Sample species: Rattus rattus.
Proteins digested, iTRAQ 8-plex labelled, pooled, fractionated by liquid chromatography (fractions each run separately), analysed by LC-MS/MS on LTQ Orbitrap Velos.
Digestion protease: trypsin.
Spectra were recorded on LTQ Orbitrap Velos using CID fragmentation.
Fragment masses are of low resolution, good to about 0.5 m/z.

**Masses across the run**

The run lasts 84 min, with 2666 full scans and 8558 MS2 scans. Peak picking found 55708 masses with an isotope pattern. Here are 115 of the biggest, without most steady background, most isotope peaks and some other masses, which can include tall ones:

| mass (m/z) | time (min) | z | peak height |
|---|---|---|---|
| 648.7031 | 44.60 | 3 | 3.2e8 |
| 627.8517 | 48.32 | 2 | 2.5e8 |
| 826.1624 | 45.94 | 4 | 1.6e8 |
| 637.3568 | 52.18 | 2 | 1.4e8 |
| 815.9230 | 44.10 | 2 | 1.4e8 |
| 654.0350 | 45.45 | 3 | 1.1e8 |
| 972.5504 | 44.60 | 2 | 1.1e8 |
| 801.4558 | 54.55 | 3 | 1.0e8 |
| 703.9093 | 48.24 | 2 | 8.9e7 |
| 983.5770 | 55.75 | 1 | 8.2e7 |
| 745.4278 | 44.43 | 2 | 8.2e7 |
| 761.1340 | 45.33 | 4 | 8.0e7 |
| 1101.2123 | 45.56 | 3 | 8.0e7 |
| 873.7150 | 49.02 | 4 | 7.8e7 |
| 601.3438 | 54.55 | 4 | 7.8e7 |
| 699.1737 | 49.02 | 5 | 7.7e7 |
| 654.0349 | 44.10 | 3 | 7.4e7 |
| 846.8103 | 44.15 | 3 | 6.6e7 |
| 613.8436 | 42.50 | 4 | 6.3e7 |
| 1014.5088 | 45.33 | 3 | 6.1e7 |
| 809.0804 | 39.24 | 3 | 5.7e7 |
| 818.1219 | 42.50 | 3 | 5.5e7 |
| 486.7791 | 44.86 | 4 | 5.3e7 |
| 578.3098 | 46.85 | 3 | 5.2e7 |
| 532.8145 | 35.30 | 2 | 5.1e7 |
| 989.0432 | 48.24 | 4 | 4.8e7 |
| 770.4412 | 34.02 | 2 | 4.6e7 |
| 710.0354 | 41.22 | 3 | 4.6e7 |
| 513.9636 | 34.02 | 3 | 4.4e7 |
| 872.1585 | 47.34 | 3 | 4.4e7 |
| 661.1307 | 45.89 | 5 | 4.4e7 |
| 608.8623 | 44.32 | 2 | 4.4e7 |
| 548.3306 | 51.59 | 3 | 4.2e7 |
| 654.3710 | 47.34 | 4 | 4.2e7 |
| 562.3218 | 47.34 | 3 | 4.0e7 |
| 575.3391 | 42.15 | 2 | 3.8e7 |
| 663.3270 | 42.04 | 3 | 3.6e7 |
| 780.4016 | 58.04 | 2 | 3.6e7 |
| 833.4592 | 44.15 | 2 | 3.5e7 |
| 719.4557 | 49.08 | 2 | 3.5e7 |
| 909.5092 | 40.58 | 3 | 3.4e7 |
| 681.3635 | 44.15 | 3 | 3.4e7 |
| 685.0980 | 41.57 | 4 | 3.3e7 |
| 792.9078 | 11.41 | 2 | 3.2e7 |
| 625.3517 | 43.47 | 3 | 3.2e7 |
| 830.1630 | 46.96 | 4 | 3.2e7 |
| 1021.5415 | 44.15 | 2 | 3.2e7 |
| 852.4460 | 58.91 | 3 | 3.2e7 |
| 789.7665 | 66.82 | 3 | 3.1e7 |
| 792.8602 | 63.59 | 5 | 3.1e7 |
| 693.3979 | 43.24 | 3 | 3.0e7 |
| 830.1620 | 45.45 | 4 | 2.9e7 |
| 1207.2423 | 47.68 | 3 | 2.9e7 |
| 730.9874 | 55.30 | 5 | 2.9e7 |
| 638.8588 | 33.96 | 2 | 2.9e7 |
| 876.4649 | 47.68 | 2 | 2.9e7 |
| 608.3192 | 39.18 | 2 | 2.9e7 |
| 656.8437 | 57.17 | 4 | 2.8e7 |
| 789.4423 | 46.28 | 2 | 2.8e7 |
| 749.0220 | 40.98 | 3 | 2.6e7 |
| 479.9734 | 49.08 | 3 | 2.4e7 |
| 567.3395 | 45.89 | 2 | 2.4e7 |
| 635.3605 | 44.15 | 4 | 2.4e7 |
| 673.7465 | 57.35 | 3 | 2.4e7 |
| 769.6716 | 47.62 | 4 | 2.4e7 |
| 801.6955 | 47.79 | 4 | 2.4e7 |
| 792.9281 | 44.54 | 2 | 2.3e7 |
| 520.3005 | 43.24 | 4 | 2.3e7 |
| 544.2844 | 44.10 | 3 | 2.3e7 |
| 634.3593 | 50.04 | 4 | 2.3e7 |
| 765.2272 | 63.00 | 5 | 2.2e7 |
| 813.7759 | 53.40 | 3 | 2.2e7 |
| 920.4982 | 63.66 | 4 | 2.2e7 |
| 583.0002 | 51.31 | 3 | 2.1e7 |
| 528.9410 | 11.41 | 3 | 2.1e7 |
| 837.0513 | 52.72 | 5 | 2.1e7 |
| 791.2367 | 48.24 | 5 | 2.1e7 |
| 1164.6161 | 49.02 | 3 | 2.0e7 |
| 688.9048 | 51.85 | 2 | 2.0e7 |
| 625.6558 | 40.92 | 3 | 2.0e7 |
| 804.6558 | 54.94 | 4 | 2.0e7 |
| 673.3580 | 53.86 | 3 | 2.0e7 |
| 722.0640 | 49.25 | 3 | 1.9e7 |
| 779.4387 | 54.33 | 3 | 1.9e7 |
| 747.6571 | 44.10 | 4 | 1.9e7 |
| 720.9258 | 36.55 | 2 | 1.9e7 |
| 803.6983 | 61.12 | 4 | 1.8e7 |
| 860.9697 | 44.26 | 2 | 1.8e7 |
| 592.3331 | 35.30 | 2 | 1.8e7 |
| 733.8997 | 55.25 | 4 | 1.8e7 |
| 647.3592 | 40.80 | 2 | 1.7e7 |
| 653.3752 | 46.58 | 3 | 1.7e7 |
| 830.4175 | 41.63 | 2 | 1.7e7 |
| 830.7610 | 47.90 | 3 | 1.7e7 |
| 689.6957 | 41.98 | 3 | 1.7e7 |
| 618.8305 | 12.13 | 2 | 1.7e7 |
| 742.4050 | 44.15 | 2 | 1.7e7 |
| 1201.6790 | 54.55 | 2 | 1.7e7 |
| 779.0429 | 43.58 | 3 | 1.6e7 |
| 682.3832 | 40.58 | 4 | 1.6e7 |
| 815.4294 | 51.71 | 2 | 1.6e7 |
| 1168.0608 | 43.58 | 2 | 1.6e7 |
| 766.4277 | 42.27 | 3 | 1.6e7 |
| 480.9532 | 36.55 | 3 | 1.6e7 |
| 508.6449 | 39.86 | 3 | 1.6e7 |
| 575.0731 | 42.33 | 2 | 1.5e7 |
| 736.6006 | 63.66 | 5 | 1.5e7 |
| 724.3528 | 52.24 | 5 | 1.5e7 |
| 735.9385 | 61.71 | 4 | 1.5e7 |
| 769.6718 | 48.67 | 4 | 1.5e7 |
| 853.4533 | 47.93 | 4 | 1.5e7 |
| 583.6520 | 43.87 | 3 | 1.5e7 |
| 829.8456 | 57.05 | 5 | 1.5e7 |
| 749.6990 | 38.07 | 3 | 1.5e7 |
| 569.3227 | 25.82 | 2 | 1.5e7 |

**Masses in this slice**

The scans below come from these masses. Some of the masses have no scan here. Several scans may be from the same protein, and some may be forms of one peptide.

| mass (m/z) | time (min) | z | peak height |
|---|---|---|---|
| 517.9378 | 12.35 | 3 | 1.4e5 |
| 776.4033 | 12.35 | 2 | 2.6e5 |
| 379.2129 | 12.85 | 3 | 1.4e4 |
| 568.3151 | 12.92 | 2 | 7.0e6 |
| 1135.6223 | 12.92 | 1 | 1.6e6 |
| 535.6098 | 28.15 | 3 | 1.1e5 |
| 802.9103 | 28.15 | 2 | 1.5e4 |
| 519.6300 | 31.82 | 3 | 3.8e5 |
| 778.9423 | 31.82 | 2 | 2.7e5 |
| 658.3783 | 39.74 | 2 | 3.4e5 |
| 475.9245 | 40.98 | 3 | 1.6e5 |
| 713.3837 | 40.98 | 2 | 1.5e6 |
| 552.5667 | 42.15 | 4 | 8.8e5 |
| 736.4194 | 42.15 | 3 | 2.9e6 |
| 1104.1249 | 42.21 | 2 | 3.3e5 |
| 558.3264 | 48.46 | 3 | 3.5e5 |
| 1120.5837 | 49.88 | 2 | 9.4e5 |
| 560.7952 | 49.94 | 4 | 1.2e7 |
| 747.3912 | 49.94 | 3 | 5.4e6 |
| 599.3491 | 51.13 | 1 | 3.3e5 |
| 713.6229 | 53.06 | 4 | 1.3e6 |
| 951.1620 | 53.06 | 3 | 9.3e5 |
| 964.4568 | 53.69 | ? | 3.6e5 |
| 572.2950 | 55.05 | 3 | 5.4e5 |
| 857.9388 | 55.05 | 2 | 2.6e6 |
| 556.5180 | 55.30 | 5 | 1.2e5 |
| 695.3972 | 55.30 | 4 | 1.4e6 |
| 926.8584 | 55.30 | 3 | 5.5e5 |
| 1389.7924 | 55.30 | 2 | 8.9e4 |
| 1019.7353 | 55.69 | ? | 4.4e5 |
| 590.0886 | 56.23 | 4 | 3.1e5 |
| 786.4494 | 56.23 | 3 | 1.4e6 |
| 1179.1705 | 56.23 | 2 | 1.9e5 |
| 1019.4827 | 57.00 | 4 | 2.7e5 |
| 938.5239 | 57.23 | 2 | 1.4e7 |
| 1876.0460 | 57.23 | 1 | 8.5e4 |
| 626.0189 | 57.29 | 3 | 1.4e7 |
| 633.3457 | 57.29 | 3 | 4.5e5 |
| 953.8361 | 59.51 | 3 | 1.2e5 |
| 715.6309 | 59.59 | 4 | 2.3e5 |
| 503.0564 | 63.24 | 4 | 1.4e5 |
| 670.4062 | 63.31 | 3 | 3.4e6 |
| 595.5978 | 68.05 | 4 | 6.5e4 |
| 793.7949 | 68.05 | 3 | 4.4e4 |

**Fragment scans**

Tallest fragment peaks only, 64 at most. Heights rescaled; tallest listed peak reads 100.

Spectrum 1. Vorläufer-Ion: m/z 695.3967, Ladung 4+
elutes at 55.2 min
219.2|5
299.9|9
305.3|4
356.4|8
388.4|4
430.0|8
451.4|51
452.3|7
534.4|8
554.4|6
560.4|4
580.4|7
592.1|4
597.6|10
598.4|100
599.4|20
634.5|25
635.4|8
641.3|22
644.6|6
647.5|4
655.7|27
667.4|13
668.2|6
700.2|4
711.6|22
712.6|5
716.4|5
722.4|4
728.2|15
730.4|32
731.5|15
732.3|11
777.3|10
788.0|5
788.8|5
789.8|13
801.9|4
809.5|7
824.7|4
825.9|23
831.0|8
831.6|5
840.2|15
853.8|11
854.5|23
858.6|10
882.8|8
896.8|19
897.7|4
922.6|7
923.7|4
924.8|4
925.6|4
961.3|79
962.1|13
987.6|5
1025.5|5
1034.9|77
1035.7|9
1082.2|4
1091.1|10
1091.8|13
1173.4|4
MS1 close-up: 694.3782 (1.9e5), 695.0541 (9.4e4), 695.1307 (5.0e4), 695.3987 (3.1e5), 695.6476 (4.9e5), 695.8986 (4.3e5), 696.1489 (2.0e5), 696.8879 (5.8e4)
Peptide candidates:
1. (itraq8)-SIEPGLK(itraq8)EDTLEFLM(ox)K(itraq8), 99%
Protein: Condensin complex subunit 1 (Ncapd2, A6ILS7, Rattus norvegicus)
Peaks accounted for: 299.9 -> y2^2, 356.4 -> y3^2, 430.0 -> y4^2, 451.4 -> y1, 452.3 -> y1 iso1, 580.4 -> y2-H2O, 598.4 -> y2, 599.4 -> y2 iso1, 634.5 -> b3, 635.4 -> b3 iso1, 667.4 -> b7^2, 711.6 -> y3, 712.6 -> y3 iso1, 789.8 -> b9^2, 840.2 -> b10^2, 858.6 -> y4, 896.8 -> b11^2, 961.3 -> b12^2, 987.6 -> y5, 1034.9 -> b13^2, 1082.2 -> b14-H2O^2, 1091.1 -> b14^2

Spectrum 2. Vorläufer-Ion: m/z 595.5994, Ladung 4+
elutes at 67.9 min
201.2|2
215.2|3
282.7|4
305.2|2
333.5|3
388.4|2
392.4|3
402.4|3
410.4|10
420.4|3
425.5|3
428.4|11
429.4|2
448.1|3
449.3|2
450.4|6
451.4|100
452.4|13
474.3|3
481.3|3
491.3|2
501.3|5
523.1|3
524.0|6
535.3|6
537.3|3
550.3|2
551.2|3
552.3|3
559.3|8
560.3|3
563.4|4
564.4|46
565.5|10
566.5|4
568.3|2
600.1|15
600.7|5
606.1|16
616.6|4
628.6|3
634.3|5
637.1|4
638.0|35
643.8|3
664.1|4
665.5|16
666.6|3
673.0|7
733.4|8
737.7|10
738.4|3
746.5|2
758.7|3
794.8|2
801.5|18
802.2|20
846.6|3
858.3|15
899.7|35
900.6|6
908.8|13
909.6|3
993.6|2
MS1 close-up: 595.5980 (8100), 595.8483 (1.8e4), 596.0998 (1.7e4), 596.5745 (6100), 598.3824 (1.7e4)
Peptide candidates:
1. (itraq8)-DVDVIFHTIEQLTIK(itraq8), 99%
Protein: Rho guanine nucleotide exchange factor 11 (Arhgef11, Q9ES67, Rattus norvegicus)
Peaks accounted for: 420.4 -> b1, 451.4 -> y1, 452.4 -> y1 iso1, 491.3 -> a2, 501.3 -> b2-H2O, 564.4 -> y2, 565.5 -> y2 iso1, 634.3 -> b3, 665.5 -> y3, 666.6 -> y3 iso1, 673.0 -> b9^2, 733.4 -> b4, 737.7 -> b10^2, 801.5 -> b11^2, 846.6 -> b5, 858.3 -> b12^2, 899.7 -> b13-H2O^2, 908.8 -> b13^2, 993.6 -> b6

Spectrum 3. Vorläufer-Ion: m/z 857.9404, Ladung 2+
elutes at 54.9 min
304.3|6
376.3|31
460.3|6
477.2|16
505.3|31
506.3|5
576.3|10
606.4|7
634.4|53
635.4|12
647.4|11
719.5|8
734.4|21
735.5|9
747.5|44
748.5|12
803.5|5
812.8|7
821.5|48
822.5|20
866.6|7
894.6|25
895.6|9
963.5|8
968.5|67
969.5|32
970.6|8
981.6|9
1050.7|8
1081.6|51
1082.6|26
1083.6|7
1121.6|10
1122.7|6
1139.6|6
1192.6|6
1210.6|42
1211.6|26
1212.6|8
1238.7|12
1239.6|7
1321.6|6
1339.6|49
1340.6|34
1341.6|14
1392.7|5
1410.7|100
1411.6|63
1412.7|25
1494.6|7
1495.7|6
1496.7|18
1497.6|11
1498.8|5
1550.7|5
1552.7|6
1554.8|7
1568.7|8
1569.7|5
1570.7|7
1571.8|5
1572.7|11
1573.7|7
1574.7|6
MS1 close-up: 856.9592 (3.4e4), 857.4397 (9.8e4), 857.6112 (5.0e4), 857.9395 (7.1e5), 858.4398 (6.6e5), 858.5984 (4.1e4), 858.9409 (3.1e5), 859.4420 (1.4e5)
Peptide candidates:
1. (itraq8)-AEELFSSAVC(cam)AAR, 99%
Protein: Chronophin (Pdxp, Q8VD52, Rattus norvegicus)
Peaks accounted for: 376.3 -> b1, 460.3 -> y4-NH3, 477.2 -> y4, 505.3 -> b2, 506.3 -> b2 iso1, 576.3 -> y5, 606.4 -> a3, 634.4 -> b3, 635.4 -> b3 iso1, 647.4 -> y6, 719.5 -> a4, 734.4 -> y7, 735.5 -> y7 iso1, 747.5 -> b4, 748.5 -> b4 iso1, 803.5 -> y8-H2O, 821.5 -> y8, 822.5 -> y8 iso1, 866.6 -> a5, 894.6 -> b5, 895.6 -> b5 iso1, 963.5 -> b6-H2O, 968.5 -> y9, 969.5 -> y9 iso1, 981.6 -> b6, 1050.7 -> b7-H2O, 1081.6 -> y10, 1082.6 -> y10 iso1, 1121.6 -> b8-H2O, 1122.7 -> b8-H2O iso1, 1139.6 -> b8, 1192.6 -> y11-H2O, 1210.6 -> y11, 1211.6 -> y11 iso1, 1238.7 -> b9, 1239.6 -> b9 iso1, 1321.6 -> y12-H2O, 1339.6 -> y12, 1340.6 -> y12 iso1

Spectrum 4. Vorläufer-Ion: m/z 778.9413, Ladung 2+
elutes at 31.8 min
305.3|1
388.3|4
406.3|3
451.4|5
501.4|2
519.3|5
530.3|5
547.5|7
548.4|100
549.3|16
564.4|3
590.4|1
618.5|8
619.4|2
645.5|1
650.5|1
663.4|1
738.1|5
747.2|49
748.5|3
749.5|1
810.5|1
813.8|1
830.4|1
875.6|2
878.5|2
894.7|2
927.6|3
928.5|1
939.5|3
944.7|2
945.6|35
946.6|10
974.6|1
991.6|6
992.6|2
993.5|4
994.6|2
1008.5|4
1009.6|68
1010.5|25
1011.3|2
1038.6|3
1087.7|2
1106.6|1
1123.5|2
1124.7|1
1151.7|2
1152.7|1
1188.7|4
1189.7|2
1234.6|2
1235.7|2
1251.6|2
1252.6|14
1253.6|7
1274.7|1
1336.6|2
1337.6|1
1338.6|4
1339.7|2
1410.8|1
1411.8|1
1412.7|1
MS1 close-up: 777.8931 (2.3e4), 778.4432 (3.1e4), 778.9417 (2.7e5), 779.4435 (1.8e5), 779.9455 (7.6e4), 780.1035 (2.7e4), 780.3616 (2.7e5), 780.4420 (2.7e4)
Peptide candidates:
1. (itraq8)-TLVEM(ox)DPK(itraq8), 99%
Protein: Kelch domain containing 4 (Klhdc4, D3ZU48, Rattus norvegicus)
Peaks accounted for: 406.3 -> b1, 451.4 -> y1, 501.4 -> b2-H2O, 519.3 -> b2, 530.3 -> y2-H2O, 548.4 -> y2, 549.3 -> y2 iso1, 618.5 -> b3, 619.4 -> b3 iso1, 663.4 -> y3, 939.5 -> y5, 991.6 -> b6-H2O, 992.6 -> b6-H2O iso1, 1009.6 -> b6, 1010.5 -> b6 iso1, 1038.6 -> y6, 1106.6 -> b7

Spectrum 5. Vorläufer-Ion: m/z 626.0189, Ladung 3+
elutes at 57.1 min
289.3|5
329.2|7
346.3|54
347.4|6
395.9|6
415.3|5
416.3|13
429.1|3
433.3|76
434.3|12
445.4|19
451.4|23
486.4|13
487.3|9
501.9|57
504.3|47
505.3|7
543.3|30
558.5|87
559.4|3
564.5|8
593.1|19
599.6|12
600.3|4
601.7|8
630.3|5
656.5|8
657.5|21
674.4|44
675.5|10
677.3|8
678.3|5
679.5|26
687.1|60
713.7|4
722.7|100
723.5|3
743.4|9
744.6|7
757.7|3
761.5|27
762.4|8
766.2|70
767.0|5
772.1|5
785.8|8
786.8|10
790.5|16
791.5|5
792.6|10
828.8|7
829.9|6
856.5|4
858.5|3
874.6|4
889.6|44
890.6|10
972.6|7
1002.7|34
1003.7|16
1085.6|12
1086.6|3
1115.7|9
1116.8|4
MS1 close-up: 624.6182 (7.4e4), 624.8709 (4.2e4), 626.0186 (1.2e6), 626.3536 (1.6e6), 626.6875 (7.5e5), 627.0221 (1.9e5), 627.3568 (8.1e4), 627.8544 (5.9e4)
Peptide candidates:
1. (itraq8)-ENEIVLLSGLASGNR, 99%
Protein: A-kinase anchor protein SPHKAP (Sphkap, P0C6C0, Rattus norvegicus)
Peaks accounted for: 289.3 -> y2, 346.3 -> y3, 415.3 -> y4-H2O, 416.3 -> y4-NH3, 433.3 -> y4, 445.4 -> b5^2, 486.4 -> y5-H2O, 501.9 -> b6^2, 504.3 -> y5, 505.3 -> y5 iso1, 558.5 -> b7^2, 593.1 -> b8-H2O^2, 674.4 -> y7, 675.5 -> y7 iso1, 677.3 -> b3, 687.1 -> b10^2, 722.7 -> b11^2, 761.5 -> y8, 762.4 -> y8 iso1, 766.2 -> b12^2, 785.8 -> b13-H2O^2, 790.5 -> b4, 791.5 -> b4 iso1, 856.5 -> y9-H2O, 874.6 -> y9, 889.6 -> b5, 890.6 -> b5 iso1, 1002.7 -> b6, 1003.7 -> b6 iso1, 1115.7 -> b7, 1116.8 -> b7 iso1

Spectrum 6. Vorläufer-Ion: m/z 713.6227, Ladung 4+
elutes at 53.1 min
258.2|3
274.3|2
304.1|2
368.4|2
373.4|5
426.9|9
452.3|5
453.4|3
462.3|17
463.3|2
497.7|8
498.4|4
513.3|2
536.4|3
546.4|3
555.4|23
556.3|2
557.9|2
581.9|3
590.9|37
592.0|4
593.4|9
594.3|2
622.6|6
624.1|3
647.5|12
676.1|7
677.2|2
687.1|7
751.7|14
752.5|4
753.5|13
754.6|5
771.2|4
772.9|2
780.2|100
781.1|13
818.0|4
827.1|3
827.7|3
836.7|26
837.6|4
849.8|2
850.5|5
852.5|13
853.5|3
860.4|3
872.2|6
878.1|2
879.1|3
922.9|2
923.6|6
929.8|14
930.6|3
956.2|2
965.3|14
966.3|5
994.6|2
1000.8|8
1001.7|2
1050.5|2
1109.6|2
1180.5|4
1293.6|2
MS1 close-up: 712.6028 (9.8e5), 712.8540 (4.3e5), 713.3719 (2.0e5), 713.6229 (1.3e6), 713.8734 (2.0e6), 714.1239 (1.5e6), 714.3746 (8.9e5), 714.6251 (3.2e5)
Peptide candidates:
1. (itraq8)-M(ox)ATEVAADALGEEW(diox)K(itraq8)GYVVR, 90%
Protein: Small ribosomal subunit protein eS6 (Rps6, P62755, Rattus norvegicus)
Peaks accounted for: 274.3 -> y2, 373.4 -> y3, 426.9 -> b5^2, 452.3 -> b1, 462.3 -> b6^2, 536.4 -> y4, 555.4 -> b8^2, 590.9 -> b9^2, 593.4 -> y5, 594.3 -> y5 iso1, 622.6 -> y7^2, 647.5 -> b10^2, 676.1 -> b11^2, 687.1 -> y8^2, 751.7 -> y9^2, 753.5 -> b4, 754.6 -> b4 iso1, 780.2 -> y10^2, 836.7 -> y11^2, 852.5 -> b5, 853.5 -> b5 iso1, 872.2 -> y12^2, 923.6 -> b6, 929.8 -> y13^2, 965.3 -> y14^2, 994.6 -> b7, 1000.8 -> y15^2, 1109.6 -> b8, 1180.5 -> b9

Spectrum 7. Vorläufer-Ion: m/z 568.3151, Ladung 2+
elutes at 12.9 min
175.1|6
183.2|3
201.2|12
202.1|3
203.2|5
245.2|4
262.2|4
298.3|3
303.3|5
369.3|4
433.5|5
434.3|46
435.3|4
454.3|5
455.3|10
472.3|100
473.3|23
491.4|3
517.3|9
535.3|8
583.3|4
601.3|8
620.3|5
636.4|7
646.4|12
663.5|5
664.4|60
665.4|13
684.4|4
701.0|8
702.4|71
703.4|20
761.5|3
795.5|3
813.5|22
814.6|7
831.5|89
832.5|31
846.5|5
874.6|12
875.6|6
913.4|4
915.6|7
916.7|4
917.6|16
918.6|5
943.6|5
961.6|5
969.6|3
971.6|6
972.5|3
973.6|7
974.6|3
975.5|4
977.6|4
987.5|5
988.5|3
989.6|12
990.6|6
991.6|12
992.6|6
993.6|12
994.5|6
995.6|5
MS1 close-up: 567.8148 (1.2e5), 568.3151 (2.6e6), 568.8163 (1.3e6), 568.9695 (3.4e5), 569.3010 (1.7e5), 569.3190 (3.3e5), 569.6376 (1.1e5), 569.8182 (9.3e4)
Peptide candidates:
1. (itraq8)-ETEPISR, 99%
Protein: Xaa-Pro aminopeptidase 1 (Xpnpep1, O54975, Rattus norvegicus)
Peaks accounted for: 175.1 -> y1, 245.2 -> y2-NH3, 262.2 -> y2, 434.3 -> b1, 435.3 -> b1 iso1, 454.3 -> y4-H2O, 455.3 -> y4-NH3, 472.3 -> y4, 473.3 -> y4 iso1, 517.3 -> b2-H2O, 535.3 -> b2, 583.3 -> y5-H2O, 601.3 -> y5, 636.4 -> a3, 646.4 -> b3-H2O, 664.4 -> b3, 665.4 -> b3 iso1, 684.4 -> y6-H2O, 702.4 -> y6, 703.4 -> y6 iso1, 761.5 -> b4, 846.5 -> a5, 874.6 -> b5, 875.6 -> b5 iso1, 943.6 -> b6-H2O, 961.6 -> b6

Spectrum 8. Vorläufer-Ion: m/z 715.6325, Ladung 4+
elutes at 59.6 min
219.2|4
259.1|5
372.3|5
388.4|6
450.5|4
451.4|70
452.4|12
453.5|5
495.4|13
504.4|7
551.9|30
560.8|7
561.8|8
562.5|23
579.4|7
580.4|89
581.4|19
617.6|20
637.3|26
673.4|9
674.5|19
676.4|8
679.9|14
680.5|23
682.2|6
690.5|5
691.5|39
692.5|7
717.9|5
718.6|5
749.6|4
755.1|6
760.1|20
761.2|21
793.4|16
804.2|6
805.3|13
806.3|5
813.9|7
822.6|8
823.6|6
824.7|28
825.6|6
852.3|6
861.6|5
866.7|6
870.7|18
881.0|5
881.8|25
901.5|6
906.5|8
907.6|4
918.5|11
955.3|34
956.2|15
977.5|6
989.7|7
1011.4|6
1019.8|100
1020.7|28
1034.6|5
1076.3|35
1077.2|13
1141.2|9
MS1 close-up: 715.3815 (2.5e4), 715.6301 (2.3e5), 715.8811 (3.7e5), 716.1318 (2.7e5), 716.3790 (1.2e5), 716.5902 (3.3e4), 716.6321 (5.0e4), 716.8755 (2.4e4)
Peptide candidates:
1. (itraq8)-C(cam)NTLITLIERENM(ox)ELEEK(itraq8), 99%
Protein: SWI/SNF related, matrix associated, actin dependent regulator of chromatin, subfamily a, member 5 (Smarca5, A0A8I5ZQQ5, Rattus norvegicus)
Peaks accounted for: 451.4 -> y1, 452.4 -> y1 iso1, 579.4 -> b2, 580.4 -> y2, 581.4 -> y2 iso1, 617.6 -> b8^2, 749.6 -> y9^2, 760.1 -> b10^2, 761.2 -> y16^3, 793.4 -> b4, 813.9 -> y10^2, 822.6 -> y4, 823.6 -> y4 iso1, 824.7 -> b11^2, 870.7 -> y11^2, 881.8 -> b12^2, 906.5 -> b5, 907.6 -> b5 iso1, 955.3 -> b13^2, 977.5 -> y13^2, 989.7 -> b6-H2O, 1019.8 -> b14^2, 1076.3 -> b15^2

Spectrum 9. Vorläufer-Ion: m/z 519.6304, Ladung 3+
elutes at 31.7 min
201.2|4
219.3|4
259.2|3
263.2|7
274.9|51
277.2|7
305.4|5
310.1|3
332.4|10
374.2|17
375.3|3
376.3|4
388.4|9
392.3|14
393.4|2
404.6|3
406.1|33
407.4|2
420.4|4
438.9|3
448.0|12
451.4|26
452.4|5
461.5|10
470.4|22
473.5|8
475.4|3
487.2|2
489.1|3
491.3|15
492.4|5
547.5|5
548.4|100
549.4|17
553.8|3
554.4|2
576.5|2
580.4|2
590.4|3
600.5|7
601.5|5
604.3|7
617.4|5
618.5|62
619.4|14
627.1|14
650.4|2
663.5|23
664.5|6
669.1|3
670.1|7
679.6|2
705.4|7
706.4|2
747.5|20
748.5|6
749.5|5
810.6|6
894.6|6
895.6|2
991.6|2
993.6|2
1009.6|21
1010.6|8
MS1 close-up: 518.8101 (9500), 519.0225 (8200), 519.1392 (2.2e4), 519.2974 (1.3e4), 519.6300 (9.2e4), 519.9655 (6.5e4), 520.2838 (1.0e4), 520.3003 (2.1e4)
Same neutral mass as scan 4, at another charge and at about the same time. Shared peaks include that scan's b3, b6, y1, y2 and y3.
Peptide candidates:
1. (itraq8)-TLVEM(ox)DPK(itraq8), 99%
Protein: Kelch domain containing 4 (Klhdc4, D3ZU48, Rattus norvegicus)
Peaks accounted for: 274.9 -> y2^2, 332.4 -> y3^2, 374.2 -> b4^2, 406.1 -> y4^2, 448.0 -> b5^2, 451.4 -> y1, 452.4 -> y1 iso1, 461.5 -> y5-H2O^2, 470.4 -> y5^2, 548.4 -> y2, 549.4 -> y2 iso1, 576.5 -> y7^2, 590.4 -> a3, 600.5 -> b3-H2O, 618.5 -> b3, 619.4 -> b3 iso1, 663.5 -> y3, 664.5 -> y3 iso1, 747.5 -> b4, 748.5 -> b4 iso1, 810.6 -> y4, 894.6 -> b5, 895.6 -> b5 iso1, 991.6 -> b6-H2O, 1009.6 -> b6, 1010.6 -> b6 iso1

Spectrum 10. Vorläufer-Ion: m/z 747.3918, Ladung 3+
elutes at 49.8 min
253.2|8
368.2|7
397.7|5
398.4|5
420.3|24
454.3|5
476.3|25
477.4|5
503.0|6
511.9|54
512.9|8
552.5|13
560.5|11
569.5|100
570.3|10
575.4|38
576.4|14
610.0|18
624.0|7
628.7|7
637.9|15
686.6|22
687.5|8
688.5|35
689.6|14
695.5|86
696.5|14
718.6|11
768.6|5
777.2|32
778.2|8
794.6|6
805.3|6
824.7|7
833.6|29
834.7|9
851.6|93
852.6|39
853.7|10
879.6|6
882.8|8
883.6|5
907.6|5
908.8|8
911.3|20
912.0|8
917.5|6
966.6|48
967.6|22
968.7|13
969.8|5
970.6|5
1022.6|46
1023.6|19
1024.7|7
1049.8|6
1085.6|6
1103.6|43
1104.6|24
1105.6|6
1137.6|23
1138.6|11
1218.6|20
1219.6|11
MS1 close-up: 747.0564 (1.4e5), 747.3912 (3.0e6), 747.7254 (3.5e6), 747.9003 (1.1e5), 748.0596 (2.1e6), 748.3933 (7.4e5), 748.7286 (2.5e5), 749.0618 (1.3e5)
Peptide candidates:
1. (itraq8)-DRFAIDDHDYLVSLTR, 99%
Protein: Phosphatidylinositol 5-phosphate 4-kinase type-2 gamma (Pip4k2c, O88370, Rattus norvegicus)
Peaks accounted for: 397.7 -> b4^2, 420.3 -> b1, 454.3 -> b5^2, 476.3 -> y4, 477.4 -> y4 iso1, 511.9 -> b6^2, 552.5 -> y9^2, 569.5 -> b7^2, 575.4 -> y5, 610.0 -> y10^2, 637.9 -> b8^2, 686.6 -> b9-H2O^2, 688.5 -> y6, 689.6 -> y6 iso1, 695.5 -> b9^2 or a3, 777.2 -> b10^2, 794.6 -> b4, 833.6 -> b11^2 or y7-H2O, 851.6 -> y7, 852.6 -> y7 iso1, 879.6 -> a5, 907.6 -> b5, 911.3 -> y15^2, 917.5 -> b13-H2O^2, 966.6 -> y8, 967.6 -> y8 iso1, 1022.6 -> b6, 1023.6 -> b6 iso1, 1085.6 -> y9-H2O, 1103.6 -> y9, 1104.6 -> y9 iso1, 1137.6 -> b7, 1138.6 -> b7 iso1, 1218.6 -> y10, 1219.6 -> y10 iso1

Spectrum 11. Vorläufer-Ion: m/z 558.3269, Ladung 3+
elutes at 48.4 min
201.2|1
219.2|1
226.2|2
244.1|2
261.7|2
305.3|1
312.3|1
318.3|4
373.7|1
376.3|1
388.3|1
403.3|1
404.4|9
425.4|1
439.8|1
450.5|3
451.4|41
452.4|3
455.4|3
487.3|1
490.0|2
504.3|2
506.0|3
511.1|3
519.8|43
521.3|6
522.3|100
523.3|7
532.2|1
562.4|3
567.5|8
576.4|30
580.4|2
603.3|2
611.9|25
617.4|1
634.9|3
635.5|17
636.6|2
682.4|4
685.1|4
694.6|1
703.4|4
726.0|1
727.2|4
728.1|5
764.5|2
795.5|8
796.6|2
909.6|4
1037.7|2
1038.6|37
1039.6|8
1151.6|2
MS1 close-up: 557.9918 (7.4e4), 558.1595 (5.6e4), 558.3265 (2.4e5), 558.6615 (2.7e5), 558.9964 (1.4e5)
Peptide candidates:
1. (itraq8)-VYDLNEIAK(itraq8), 99%
Protein: Ester hydrolase C11orf54 homolog (Q5U2Q3, Rattus norvegicus)
Peaks accounted for: 318.3 -> y3^2, 404.4 -> b1, 451.4 -> y1, 452.4 -> y1 iso1, 455.4 -> b5^2, 511.1 -> b6-H2O^2, 519.8 -> b6^2, 522.3 -> y2, 523.3 -> y2 iso1, 576.4 -> b7^2, 611.9 -> b8^2, 635.5 -> y3, 636.6 -> y3 iso1, 682.4 -> b3, 764.5 -> y4, 795.5 -> b4, 796.6 -> b4 iso1, 909.6 -> b5, 1038.6 -> b6, 1039.6 -> b6 iso1

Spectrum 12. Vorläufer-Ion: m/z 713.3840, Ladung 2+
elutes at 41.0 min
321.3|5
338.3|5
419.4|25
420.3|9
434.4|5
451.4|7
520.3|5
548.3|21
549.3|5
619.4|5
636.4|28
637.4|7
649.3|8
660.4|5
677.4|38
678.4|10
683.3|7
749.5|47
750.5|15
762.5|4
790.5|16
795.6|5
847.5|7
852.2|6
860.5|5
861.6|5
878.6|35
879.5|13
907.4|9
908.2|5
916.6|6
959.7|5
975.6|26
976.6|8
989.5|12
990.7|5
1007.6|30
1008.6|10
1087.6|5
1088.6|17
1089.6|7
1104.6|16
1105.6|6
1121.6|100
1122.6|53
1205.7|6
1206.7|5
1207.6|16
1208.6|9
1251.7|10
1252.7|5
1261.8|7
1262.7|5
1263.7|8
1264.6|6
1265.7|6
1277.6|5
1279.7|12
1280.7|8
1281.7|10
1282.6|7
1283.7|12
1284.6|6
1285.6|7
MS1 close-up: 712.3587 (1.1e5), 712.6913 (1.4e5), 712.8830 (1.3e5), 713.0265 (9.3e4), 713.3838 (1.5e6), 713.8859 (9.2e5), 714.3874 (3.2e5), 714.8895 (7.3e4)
Peptide candidates:
1. (itraq8)-NEELGQLYR, 99%
Protein: Pyridoxine-5'-phosphate oxidase (Pnpo, O88794, Rattus norvegicus)
Peaks accounted for: 321.3 -> y2-NH3, 338.3 -> y2, 419.4 -> b1, 420.3 -> b1 iso1, 434.4 -> y3-NH3, 451.4 -> y3, 520.3 -> a2, 548.3 -> b2, 549.3 -> b2 iso1, 619.4 -> y5-NH3, 636.4 -> y5, 637.4 -> y5 iso1, 660.4 -> b3-NH3, 677.4 -> b3, 678.4 -> b3 iso1, 749.5 -> y6, 750.5 -> y6 iso1, 762.5 -> a4, 790.5 -> b4, 847.5 -> b5, 860.5 -> y7-H2O, 878.6 -> y7, 879.5 -> y7 iso1, 975.6 -> b6, 976.6 -> b6 iso1, 989.5 -> y8-H2O, 1007.6 -> y8, 1008.6 -> y8 iso1, 1088.6 -> b7, 1089.6 -> b7 iso1, 1251.7 -> b8, 1252.7 -> b8 iso1

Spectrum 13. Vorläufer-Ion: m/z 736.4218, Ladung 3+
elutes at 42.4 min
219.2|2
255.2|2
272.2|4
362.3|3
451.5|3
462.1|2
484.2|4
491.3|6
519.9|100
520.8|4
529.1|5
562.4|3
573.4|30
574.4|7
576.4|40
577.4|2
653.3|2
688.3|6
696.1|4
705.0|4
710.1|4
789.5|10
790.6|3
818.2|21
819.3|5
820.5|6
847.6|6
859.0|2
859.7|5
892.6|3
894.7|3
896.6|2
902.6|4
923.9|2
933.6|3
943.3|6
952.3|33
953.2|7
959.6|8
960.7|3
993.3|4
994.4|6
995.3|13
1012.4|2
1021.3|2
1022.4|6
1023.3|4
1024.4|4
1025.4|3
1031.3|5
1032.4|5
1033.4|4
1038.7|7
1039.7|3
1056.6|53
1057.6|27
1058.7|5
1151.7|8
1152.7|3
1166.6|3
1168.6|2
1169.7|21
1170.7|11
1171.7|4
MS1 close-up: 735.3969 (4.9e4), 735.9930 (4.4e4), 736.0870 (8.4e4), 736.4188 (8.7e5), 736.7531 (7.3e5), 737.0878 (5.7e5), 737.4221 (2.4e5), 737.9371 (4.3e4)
Peptide candidates:
1. (itraq8)-GEK(itraq8)DIPGLTDTTVPR, 99%
Protein: Small ribosomal subunit protein eS6 (Rps6, P62755, Rattus norvegicus)
Peaks accounted for: 255.2 -> y2-NH3, 272.2 -> y2, 362.3 -> b1, 491.3 -> b2, 519.9 -> b4^2, 573.4 -> y5, 574.4 -> y5 iso1, 576.4 -> b5^2, 688.3 -> y6, 710.1 -> b8^2, 789.5 -> y7, 790.6 -> y7 iso1, 818.2 -> b10^2, 902.6 -> y8, 959.6 -> y9 or b13-H2O^2, 1038.7 -> b4, 1039.7 -> b4 iso1, 1056.6 -> y10, 1057.6 -> y10 iso1, 1151.7 -> b5 or y11-H2O, 1169.7 -> y11, 1170.7 -> y11 iso1

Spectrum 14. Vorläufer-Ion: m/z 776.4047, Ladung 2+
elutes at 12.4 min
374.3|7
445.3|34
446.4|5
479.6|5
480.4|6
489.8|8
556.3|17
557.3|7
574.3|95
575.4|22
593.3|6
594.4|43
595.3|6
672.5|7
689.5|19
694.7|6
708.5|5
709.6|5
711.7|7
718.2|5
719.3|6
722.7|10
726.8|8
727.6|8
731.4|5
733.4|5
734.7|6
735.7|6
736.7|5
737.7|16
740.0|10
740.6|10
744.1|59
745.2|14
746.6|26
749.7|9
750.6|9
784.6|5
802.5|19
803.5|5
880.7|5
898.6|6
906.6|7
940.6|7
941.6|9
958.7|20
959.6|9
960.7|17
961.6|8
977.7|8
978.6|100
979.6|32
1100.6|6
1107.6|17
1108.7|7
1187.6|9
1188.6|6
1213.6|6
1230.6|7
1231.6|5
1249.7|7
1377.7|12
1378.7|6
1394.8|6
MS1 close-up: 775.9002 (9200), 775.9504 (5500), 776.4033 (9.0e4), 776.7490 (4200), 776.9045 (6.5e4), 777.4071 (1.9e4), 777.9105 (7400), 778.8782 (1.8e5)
Peptide candidates:
1. (itraq8)-SSDRLDEAAQR, 99%
Protein: Pre-mRNA-splicing factor SYF1 (Xab2, Q99PK0, Rattus norvegicus)
Peaks accounted for: 374.3 -> y3, 445.3 -> y4, 446.4 -> y4 iso1, 489.8 -> b6^2, 556.3 -> y5-H2O, 574.3 -> y5, 575.4 -> y5 iso1, 594.4 -> b3, 595.3 -> b3 iso1, 689.5 -> y6 or b10^2, 733.4 -> b4-NH3, 750.6 -> b4, 784.6 -> y7-H2O, 802.5 -> y7, 803.5 -> y7 iso1, 940.6 -> y8-H2O, 941.6 -> y8-NH3, 958.7 -> y8, 959.6 -> y8 iso1, 960.7 -> b6-H2O, 961.6 -> b6-H2O iso1, 978.6 -> b6, 979.6 -> b6 iso1, 1107.6 -> b7, 1108.7 -> b7 iso1, 1249.7 -> b9, 1377.7 -> b10, 1378.7 -> b10 iso1

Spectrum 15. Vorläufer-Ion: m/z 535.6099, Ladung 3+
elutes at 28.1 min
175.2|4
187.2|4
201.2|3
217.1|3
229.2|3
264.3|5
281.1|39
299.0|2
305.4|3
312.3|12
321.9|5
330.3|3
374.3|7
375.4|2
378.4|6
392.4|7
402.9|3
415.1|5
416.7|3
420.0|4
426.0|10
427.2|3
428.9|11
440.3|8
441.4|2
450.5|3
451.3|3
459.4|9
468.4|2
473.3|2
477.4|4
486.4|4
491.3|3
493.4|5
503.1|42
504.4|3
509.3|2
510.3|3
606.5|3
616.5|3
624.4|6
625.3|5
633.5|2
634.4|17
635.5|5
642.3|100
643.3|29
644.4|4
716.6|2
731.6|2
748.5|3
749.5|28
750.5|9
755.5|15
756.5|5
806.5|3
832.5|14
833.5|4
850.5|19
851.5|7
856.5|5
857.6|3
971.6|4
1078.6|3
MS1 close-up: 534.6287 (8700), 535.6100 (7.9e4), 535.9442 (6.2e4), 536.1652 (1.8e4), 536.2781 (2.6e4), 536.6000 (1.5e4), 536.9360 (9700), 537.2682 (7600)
Peptide candidates:
1. (itraq8)-SELDTIDSQHR, 99%
Protein: Excitatory amino acid transporter 2 (Slc1a2, P31596, Rattus norvegicus)
Peaks accounted for: 175.2 -> y1, 312.3 -> y2, 321.9 -> y5^2, 378.4 -> y6^2, 392.4 -> b1, 426.0 -> b5^2, 428.9 -> y7^2, 440.3 -> y3, 441.4 -> y3 iso1, 486.4 -> y8^2, 493.4 -> a2, 509.3 -> y4-H2O, 510.3 -> y4-NH3, 606.5 -> a3, 616.5 -> b3-H2O, 624.4 -> y5-H2O, 634.4 -> b3, 635.5 -> b3 iso1, 642.3 -> y5, 643.3 -> y5 iso1, 749.5 -> b4, 750.5 -> b4 iso1, 755.5 -> y6, 756.5 -> y6 iso1, 832.5 -> b5-H2O, 833.5 -> b5-H2O iso1, 850.5 -> b5, 851.5 -> b5 iso1, 856.5 -> y7, 857.6 -> y7 iso1, 971.6 -> y8, 1078.6 -> b7

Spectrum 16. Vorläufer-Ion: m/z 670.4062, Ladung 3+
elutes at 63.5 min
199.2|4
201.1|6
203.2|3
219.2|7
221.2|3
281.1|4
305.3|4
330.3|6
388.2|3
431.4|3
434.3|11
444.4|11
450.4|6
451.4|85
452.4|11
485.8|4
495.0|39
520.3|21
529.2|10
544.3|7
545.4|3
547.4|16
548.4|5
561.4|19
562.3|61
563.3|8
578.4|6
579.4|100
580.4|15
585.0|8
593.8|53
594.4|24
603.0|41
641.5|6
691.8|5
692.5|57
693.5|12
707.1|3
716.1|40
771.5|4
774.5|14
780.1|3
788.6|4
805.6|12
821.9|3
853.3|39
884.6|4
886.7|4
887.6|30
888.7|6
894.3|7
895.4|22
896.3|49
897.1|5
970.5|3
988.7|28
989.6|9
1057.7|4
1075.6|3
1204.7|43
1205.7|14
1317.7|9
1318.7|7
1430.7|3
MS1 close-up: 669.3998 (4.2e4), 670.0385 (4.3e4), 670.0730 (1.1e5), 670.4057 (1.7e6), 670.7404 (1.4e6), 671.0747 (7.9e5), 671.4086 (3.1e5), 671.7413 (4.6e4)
Peptide candidates:
1. (itraq8)-EILNLTSELLQK(itraq8), 99%
Protein: Actin-histidine N-methyltransferase (Setd3, G3V6U9, Rattus norvegicus)
Peaks accounted for: 434.3 -> b1, 444.4 -> b5^2, 451.4 -> y1, 452.4 -> y1 iso1, 495.0 -> b6^2, 547.4 -> b2, 548.4 -> b2 iso1, 561.4 -> y2-H2O, 579.4 -> y2, 580.4 -> y2 iso1, 593.8 -> b8-H2O^2, 603.0 -> b8^2, 692.5 -> y3, 693.5 -> y3 iso1, 707.1 -> b10-H2O^2, 716.1 -> b10^2, 774.5 -> b4, 805.6 -> y4, 887.6 -> b5, 888.7 -> b5 iso1, 970.5 -> b6-H2O, 988.7 -> b6, 989.6 -> b6 iso1, 1057.7 -> b7-H2O, 1075.6 -> b7, 1204.7 -> b8, 1205.7 -> b8 iso1, 1317.7 -> b9, 1318.7 -> b9 iso1

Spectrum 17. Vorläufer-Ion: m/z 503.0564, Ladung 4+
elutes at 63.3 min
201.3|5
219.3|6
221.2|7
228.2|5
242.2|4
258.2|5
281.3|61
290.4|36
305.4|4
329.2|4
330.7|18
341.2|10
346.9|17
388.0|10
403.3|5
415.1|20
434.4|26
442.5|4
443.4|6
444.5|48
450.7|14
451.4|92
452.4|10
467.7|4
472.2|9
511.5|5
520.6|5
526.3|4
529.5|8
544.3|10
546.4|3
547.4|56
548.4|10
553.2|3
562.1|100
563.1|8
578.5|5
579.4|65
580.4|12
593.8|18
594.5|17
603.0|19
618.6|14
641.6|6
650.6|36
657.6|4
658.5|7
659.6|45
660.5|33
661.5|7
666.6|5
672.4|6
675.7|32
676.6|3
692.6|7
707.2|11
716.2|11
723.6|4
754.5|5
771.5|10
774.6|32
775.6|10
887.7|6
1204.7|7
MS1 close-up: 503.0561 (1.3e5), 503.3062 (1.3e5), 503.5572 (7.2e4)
Same neutral mass as scan 16, in a different charge state and at about the same time. The peaks in common include scan 16's b5, b5^2, b8, b8^2, b10^2, y1, y2 and y3.
Peptide candidates:
1. (itraq8)-EILNLTSELLQK(itraq8), 99%
Protein: Actin-histidine N-methyltransferase (Setd3, G3V6U9, Rattus norvegicus)
Peaks accounted for: 290.4 -> y2^2, 346.9 -> y3^2, 388.0 -> b4^2, 434.4 -> b1 or y1-NH3, 444.5 -> b5^2, 451.4 -> y1, 452.4 -> y1 iso1, 511.5 -> y6^2, 547.4 -> b2, 548.4 -> b2 iso1, 562.1 -> y7^2, 579.4 -> y2, 580.4 -> y2 iso1, 593.8 -> b8-H2O^2, 603.0 -> b8^2, 618.6 -> y8^2, 650.6 -> b9-H2O^2, 659.6 -> b9^2, 675.7 -> y9^2, 692.6 -> y3, 707.2 -> b10-H2O^2, 716.2 -> b10^2, 774.6 -> b4, 775.6 -> b4 iso1, 887.7 -> b5, 1204.7 -> b8

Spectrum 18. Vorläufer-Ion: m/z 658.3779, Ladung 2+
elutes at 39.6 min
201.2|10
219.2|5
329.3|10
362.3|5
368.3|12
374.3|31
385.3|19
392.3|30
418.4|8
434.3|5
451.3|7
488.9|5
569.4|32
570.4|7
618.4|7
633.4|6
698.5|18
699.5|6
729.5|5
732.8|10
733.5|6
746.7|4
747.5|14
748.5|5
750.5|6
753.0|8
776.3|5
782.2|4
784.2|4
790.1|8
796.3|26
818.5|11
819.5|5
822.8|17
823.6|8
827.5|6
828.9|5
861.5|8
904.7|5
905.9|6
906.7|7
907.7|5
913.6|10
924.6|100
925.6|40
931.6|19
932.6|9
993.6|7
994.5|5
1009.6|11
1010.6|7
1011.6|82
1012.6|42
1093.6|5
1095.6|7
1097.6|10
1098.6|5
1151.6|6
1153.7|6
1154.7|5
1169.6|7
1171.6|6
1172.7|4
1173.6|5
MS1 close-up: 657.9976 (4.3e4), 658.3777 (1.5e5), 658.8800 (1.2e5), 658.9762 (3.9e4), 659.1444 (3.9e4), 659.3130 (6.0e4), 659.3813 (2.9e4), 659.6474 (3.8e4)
Peptide candidates:
1. (itraq8)-SPEEAIPIR, 99%
Protein: non-specific serine/threonine protein kinase (Nek1, D3ZB99, Rattus norvegicus)
Peaks accounted for: 368.3 -> y3-NH3, 385.3 -> y3, 392.3 -> b1, 569.4 -> y5, 570.4 -> y5 iso1, 618.4 -> b3, 698.5 -> y6, 699.5 -> y6 iso1, 729.5 -> b4-H2O, 747.5 -> b4, 748.5 -> b4 iso1, 818.5 -> b5, 819.5 -> b5 iso1, 827.5 -> y7, 906.7 -> y8-H2O, 913.6 -> b6-H2O, 924.6 -> y8, 925.6 -> y8 iso1, 931.6 -> b6, 932.6 -> b6 iso1

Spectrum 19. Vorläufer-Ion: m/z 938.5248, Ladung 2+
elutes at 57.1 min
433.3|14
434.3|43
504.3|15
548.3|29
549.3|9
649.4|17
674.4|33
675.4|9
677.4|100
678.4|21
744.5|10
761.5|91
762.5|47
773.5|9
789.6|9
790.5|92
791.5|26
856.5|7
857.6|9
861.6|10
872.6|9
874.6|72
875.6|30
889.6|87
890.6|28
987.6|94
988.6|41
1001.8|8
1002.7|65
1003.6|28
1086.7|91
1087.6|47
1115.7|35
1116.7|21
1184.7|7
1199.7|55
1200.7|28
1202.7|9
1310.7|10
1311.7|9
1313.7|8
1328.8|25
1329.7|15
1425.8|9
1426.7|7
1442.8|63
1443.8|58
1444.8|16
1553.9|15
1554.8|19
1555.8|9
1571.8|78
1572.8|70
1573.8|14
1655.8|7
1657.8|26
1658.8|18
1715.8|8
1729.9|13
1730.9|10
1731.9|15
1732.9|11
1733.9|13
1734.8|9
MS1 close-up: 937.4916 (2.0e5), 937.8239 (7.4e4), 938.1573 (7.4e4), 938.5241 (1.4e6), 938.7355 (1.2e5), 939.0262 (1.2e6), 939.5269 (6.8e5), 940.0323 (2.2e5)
Same neutral mass as scan 5, at another charge and at about the same time. Recurring here: that scan's b5, b6, b7, y4, y5, y7, y8 and y9.
Peptide candidates:
1. (itraq8)-ENEIVLLSGLASGNR, 99%
Protein: A-kinase anchor protein SPHKAP (Sphkap, P0C6C0, Rattus norvegicus)
Peaks accounted for: 433.3 -> y4, 434.3 -> b1, 504.3 -> y5, 548.3 -> b2, 549.3 -> b2 iso1, 649.4 -> a3, 674.4 -> y7, 675.4 -> y7 iso1, 677.4 -> b3, 678.4 -> b3 iso1, 744.5 -> y8-NH3, 761.5 -> y8, 762.5 -> y8 iso1, 773.5 -> b4-NH3, 790.5 -> b4, 791.5 -> b4 iso1, 856.5 -> y9-H2O, 857.6 -> y9-NH3, 861.6 -> a5, 872.6 -> b5-NH3, 874.6 -> y9, 875.6 -> y9 iso1, 889.6 -> b5, 890.6 -> b5 iso1, 987.6 -> y10, 988.6 -> y10 iso1, 1002.7 -> b6, 1003.6 -> b6 iso1, 1086.7 -> y11, 1087.6 -> y11 iso1, 1115.7 -> b7, 1116.7 -> b7 iso1, 1184.7 -> b8-H2O, 1199.7 -> y12, 1200.7 -> y12 iso1, 1202.7 -> b8, 1310.7 -> y13-H2O, 1311.7 -> y13-H2O iso1, 1328.8 -> y13, 1329.7 -> y13 iso1, 1425.8 -> y14-NH3 or b11-H2O, 1442.8 -> y14, 1443.8 -> y14 iso1

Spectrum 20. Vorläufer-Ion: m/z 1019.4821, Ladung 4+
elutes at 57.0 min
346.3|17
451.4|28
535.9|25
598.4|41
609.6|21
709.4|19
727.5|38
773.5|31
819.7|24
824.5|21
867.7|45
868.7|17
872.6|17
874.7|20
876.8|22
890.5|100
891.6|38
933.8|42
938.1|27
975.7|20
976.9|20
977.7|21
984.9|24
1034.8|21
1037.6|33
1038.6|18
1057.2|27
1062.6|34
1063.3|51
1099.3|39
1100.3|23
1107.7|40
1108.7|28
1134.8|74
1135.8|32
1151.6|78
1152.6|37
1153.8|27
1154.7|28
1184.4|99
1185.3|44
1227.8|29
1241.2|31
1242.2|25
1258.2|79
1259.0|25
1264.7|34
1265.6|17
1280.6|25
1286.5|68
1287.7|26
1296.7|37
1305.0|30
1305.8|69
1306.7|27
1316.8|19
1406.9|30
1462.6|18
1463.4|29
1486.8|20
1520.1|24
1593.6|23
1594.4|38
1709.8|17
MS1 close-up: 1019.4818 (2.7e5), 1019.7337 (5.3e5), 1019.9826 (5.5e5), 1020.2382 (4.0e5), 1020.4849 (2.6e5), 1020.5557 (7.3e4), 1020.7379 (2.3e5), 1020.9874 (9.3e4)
Peptide candidates: unidentified

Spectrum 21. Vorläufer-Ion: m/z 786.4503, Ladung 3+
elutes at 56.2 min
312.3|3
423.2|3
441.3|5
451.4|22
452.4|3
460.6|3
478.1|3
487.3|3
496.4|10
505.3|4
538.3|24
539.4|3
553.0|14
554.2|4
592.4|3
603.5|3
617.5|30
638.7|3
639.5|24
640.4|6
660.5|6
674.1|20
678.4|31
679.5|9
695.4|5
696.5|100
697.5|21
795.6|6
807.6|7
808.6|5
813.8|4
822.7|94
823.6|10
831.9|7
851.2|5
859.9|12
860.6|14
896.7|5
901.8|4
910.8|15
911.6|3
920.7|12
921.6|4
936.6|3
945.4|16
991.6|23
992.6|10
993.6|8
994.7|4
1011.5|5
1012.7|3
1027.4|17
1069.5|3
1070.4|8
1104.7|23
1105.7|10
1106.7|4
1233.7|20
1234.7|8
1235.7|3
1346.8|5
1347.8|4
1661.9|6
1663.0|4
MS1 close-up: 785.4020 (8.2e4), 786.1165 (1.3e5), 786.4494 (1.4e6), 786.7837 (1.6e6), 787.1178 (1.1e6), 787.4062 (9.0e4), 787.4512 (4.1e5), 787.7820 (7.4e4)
Peptide candidates:
1. (itraq8)-SLSSQLALELDTVGTSK(itraq8), 99%
Protein: Protein SON (Son, F1MAQ7, Rattus norvegicus)
Peaks accounted for: 451.4 -> y1, 452.4 -> y1 iso1, 487.3 -> b2-H2O, 496.4 -> b7^2, 505.3 -> b2, 538.3 -> y2, 539.4 -> y2 iso1, 553.0 -> b8^2, 592.4 -> b3, 617.5 -> b9^2, 639.5 -> y3, 640.4 -> y3 iso1, 674.1 -> b10^2, 678.4 -> y4-H2O, 696.5 -> y4, 697.5 -> y4 iso1, 795.6 -> y5, 807.6 -> b5, 822.7 -> b13-H2O^2, 859.9 -> b14^2, 896.7 -> y6, 910.8 -> b15^2, 920.7 -> b6, 921.6 -> b6 iso1, 991.6 -> b7, 992.6 -> b7 iso1, 1011.5 -> y7, 1012.7 -> y7 iso1, 1104.7 -> b8, 1105.7 -> b8 iso1, 1233.7 -> b9, 1234.7 -> b9 iso1, 1346.8 -> b10, 1347.8 -> b10 iso1

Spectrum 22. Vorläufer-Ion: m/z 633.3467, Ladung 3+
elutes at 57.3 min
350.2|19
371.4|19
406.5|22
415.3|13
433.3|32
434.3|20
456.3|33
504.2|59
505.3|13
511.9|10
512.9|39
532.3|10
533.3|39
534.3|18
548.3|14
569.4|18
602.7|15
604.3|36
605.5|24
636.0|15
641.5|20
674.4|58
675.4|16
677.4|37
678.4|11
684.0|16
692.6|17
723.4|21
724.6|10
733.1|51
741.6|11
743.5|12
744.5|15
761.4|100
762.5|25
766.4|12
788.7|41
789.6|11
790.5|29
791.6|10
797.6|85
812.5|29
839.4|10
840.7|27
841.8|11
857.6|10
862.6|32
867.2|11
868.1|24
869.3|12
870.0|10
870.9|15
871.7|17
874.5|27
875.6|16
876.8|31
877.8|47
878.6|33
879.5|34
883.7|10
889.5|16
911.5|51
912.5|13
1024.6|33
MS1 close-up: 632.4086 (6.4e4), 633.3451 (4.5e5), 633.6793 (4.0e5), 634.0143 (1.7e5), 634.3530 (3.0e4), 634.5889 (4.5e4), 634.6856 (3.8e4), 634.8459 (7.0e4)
Peptide candidates: unassigned

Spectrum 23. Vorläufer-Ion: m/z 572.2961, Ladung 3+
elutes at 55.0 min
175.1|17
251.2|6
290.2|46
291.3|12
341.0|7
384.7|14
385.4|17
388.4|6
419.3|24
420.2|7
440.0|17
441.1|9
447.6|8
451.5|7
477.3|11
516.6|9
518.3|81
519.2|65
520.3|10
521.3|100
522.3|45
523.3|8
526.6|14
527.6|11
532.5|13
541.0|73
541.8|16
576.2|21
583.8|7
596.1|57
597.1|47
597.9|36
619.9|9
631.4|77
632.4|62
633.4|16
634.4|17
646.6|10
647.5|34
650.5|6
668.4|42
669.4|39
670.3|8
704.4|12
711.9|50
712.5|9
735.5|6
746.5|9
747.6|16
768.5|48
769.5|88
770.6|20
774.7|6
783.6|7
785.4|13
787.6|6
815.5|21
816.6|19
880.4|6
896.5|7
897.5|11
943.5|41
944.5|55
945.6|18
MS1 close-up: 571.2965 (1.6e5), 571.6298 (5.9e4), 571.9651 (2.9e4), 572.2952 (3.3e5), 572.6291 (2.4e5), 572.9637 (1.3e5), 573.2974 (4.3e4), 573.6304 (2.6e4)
Same neutral mass as scan 3, in a different charge state and at about the same time. Recurring here: that scan's b3, y5 and y6.
Peptide candidates:
1. (itraq8)-AEELFSSAVC(cam)AAR, 90%
Protein: Chronophin (Pdxp, Q8VD52, Rattus norvegicus)
Peaks accounted for: 175.1 -> y1, 477.3 -> y4 or a2, 532.5 -> y10-H2O^2, 576.2 -> y5, 619.9 -> b9^2, 634.4 -> b3, 647.5 -> y6, 735.5 -> b11^2

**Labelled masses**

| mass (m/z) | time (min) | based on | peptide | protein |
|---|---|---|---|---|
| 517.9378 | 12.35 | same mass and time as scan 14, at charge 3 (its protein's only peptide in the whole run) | (itraq8)-SSDRLDEAAQR | Xab2 (rests on one peptide) |
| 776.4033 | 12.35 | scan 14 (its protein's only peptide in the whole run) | (itraq8)-SSDRLDEAAQR | Xab2 (rests on one peptide) |
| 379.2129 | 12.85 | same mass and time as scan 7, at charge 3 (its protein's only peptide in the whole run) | (itraq8)-ETEPISR | Xpnpep1 (rests on one peptide) |
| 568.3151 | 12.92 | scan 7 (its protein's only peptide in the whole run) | (itraq8)-ETEPISR | Xpnpep1 (rests on one peptide) |
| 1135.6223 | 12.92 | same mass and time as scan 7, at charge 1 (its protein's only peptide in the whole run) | (itraq8)-ETEPISR | Xpnpep1 (rests on one peptide) |
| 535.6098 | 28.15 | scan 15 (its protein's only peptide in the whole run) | (itraq8)-SELDTIDSQHR | Slc1a2 (rests on one peptide) |
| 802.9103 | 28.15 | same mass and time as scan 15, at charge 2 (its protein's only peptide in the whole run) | (itraq8)-SELDTIDSQHR | Slc1a2 (rests on one peptide) |
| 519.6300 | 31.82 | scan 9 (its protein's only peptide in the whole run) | (itraq8)-TLVEM(ox)DPK(itraq8) | Klhdc4 (rests on one peptide) |
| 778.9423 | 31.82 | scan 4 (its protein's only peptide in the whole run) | (itraq8)-TLVEM(ox)DPK(itraq8) | Klhdc4 (rests on one peptide) |
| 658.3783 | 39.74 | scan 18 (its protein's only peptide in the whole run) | (itraq8)-SPEEAIPIR | Nek1 (rests on one peptide) |
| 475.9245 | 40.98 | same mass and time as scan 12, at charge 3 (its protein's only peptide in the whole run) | (itraq8)-NEELGQLYR | Pnpo (rests on one peptide) |
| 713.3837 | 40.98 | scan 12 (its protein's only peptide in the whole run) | (itraq8)-NEELGQLYR | Pnpo (rests on one peptide) |
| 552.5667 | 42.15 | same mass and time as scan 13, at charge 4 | (itraq8)-GEK(itraq8)DIPGLTDTTVPR | Rps6 |
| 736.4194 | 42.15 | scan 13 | (itraq8)-GEK(itraq8)DIPGLTDTTVPR | Rps6 |
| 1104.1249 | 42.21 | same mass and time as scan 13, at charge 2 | (itraq8)-GEK(itraq8)DIPGLTDTTVPR | Rps6 |
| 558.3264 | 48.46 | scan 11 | (itraq8)-VYDLNEIAK(itraq8) | Ester hydrolase C11orf54 homolog (Q5U2Q3) |
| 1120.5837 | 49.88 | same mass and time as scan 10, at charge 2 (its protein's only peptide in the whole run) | (itraq8)-DRFAIDDHDYLVSLTR | Pip4k2c (rests on one peptide) |
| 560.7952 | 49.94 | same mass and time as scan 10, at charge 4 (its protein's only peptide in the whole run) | (itraq8)-DRFAIDDHDYLVSLTR | Pip4k2c (rests on one peptide) |
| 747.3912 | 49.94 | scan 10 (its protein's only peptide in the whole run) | (itraq8)-DRFAIDDHDYLVSLTR | Pip4k2c (rests on one peptide) |
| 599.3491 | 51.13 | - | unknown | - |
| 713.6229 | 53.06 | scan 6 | (itraq8)-M(ox)ATEVAADALGEEW(diox)K(itraq8)GYVVR | Rps6 |
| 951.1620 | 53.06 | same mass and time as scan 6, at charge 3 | (itraq8)-M(ox)ATEVAADALGEEW(diox)K(itraq8)GYVVR | Rps6 |
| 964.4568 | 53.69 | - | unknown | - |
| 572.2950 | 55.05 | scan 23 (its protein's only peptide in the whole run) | (itraq8)-AEELFSSAVC(cam)AAR | Pdxp (rests on one peptide) |
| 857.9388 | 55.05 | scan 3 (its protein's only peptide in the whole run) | (itraq8)-AEELFSSAVC(cam)AAR | Pdxp (rests on one peptide) |
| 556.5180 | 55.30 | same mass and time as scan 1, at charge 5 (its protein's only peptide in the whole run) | (itraq8)-SIEPGLK(itraq8)EDTLEFLM(ox)K(itraq8) | Ncapd2 (rests on one peptide) |
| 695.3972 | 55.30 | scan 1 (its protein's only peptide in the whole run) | (itraq8)-SIEPGLK(itraq8)EDTLEFLM(ox)K(itraq8) | Ncapd2 (rests on one peptide) |
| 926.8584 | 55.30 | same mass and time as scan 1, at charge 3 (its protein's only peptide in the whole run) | (itraq8)-SIEPGLK(itraq8)EDTLEFLM(ox)K(itraq8) | Ncapd2 (rests on one peptide) |
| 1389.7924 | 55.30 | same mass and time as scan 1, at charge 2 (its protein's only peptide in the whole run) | (itraq8)-SIEPGLK(itraq8)EDTLEFLM(ox)K(itraq8) | Ncapd2 (rests on one peptide) |
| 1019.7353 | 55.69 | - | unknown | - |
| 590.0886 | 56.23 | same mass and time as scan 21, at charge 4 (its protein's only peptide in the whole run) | (itraq8)-SLSSQLALELDTVGTSK(itraq8) | Son (rests on one peptide) |
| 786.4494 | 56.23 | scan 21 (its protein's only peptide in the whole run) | (itraq8)-SLSSQLALELDTVGTSK(itraq8) | Son (rests on one peptide) |
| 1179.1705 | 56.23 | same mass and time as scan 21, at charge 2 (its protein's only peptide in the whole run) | (itraq8)-SLSSQLALELDTVGTSK(itraq8) | Son (rests on one peptide) |
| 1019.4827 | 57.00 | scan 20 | unknown | - |
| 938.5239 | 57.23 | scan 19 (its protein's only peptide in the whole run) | (itraq8)-ENEIVLLSGLASGNR | Sphkap (rests on one peptide) |
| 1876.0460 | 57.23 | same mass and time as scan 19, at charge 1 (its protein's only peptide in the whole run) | (itraq8)-ENEIVLLSGLASGNR | Sphkap (rests on one peptide) |
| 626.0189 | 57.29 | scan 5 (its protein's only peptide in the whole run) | (itraq8)-ENEIVLLSGLASGNR | Sphkap (rests on one peptide) |
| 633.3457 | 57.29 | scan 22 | unknown | - |
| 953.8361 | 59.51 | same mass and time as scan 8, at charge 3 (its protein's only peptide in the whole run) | (itraq8)-C(cam)NTLITLIERENM(ox)ELEEK(itraq8) | Smarca5 (rests on one peptide) |
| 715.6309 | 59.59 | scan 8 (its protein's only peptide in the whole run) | (itraq8)-C(cam)NTLITLIERENM(ox)ELEEK(itraq8) | Smarca5 (rests on one peptide) |
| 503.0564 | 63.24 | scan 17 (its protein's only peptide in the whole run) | (itraq8)-EILNLTSELLQK(itraq8) | Setd3 (rests on one peptide) |
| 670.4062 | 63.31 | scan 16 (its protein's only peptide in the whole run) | (itraq8)-EILNLTSELLQK(itraq8) | Setd3 (rests on one peptide) |
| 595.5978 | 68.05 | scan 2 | (itraq8)-DVDVIFHTIEQLTIK(itraq8) | Arhgef11 |
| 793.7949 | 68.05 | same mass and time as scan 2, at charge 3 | (itraq8)-DVDVIFHTIEQLTIK(itraq8) | Arhgef11 |

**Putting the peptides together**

- Scans 6 and 13: 2 peptides of Small ribosomal subunit protein eS6 (Rps6, P62755, Rattus norvegicus). These scans cover residues 32-51 and 117-131 of its 249 residues.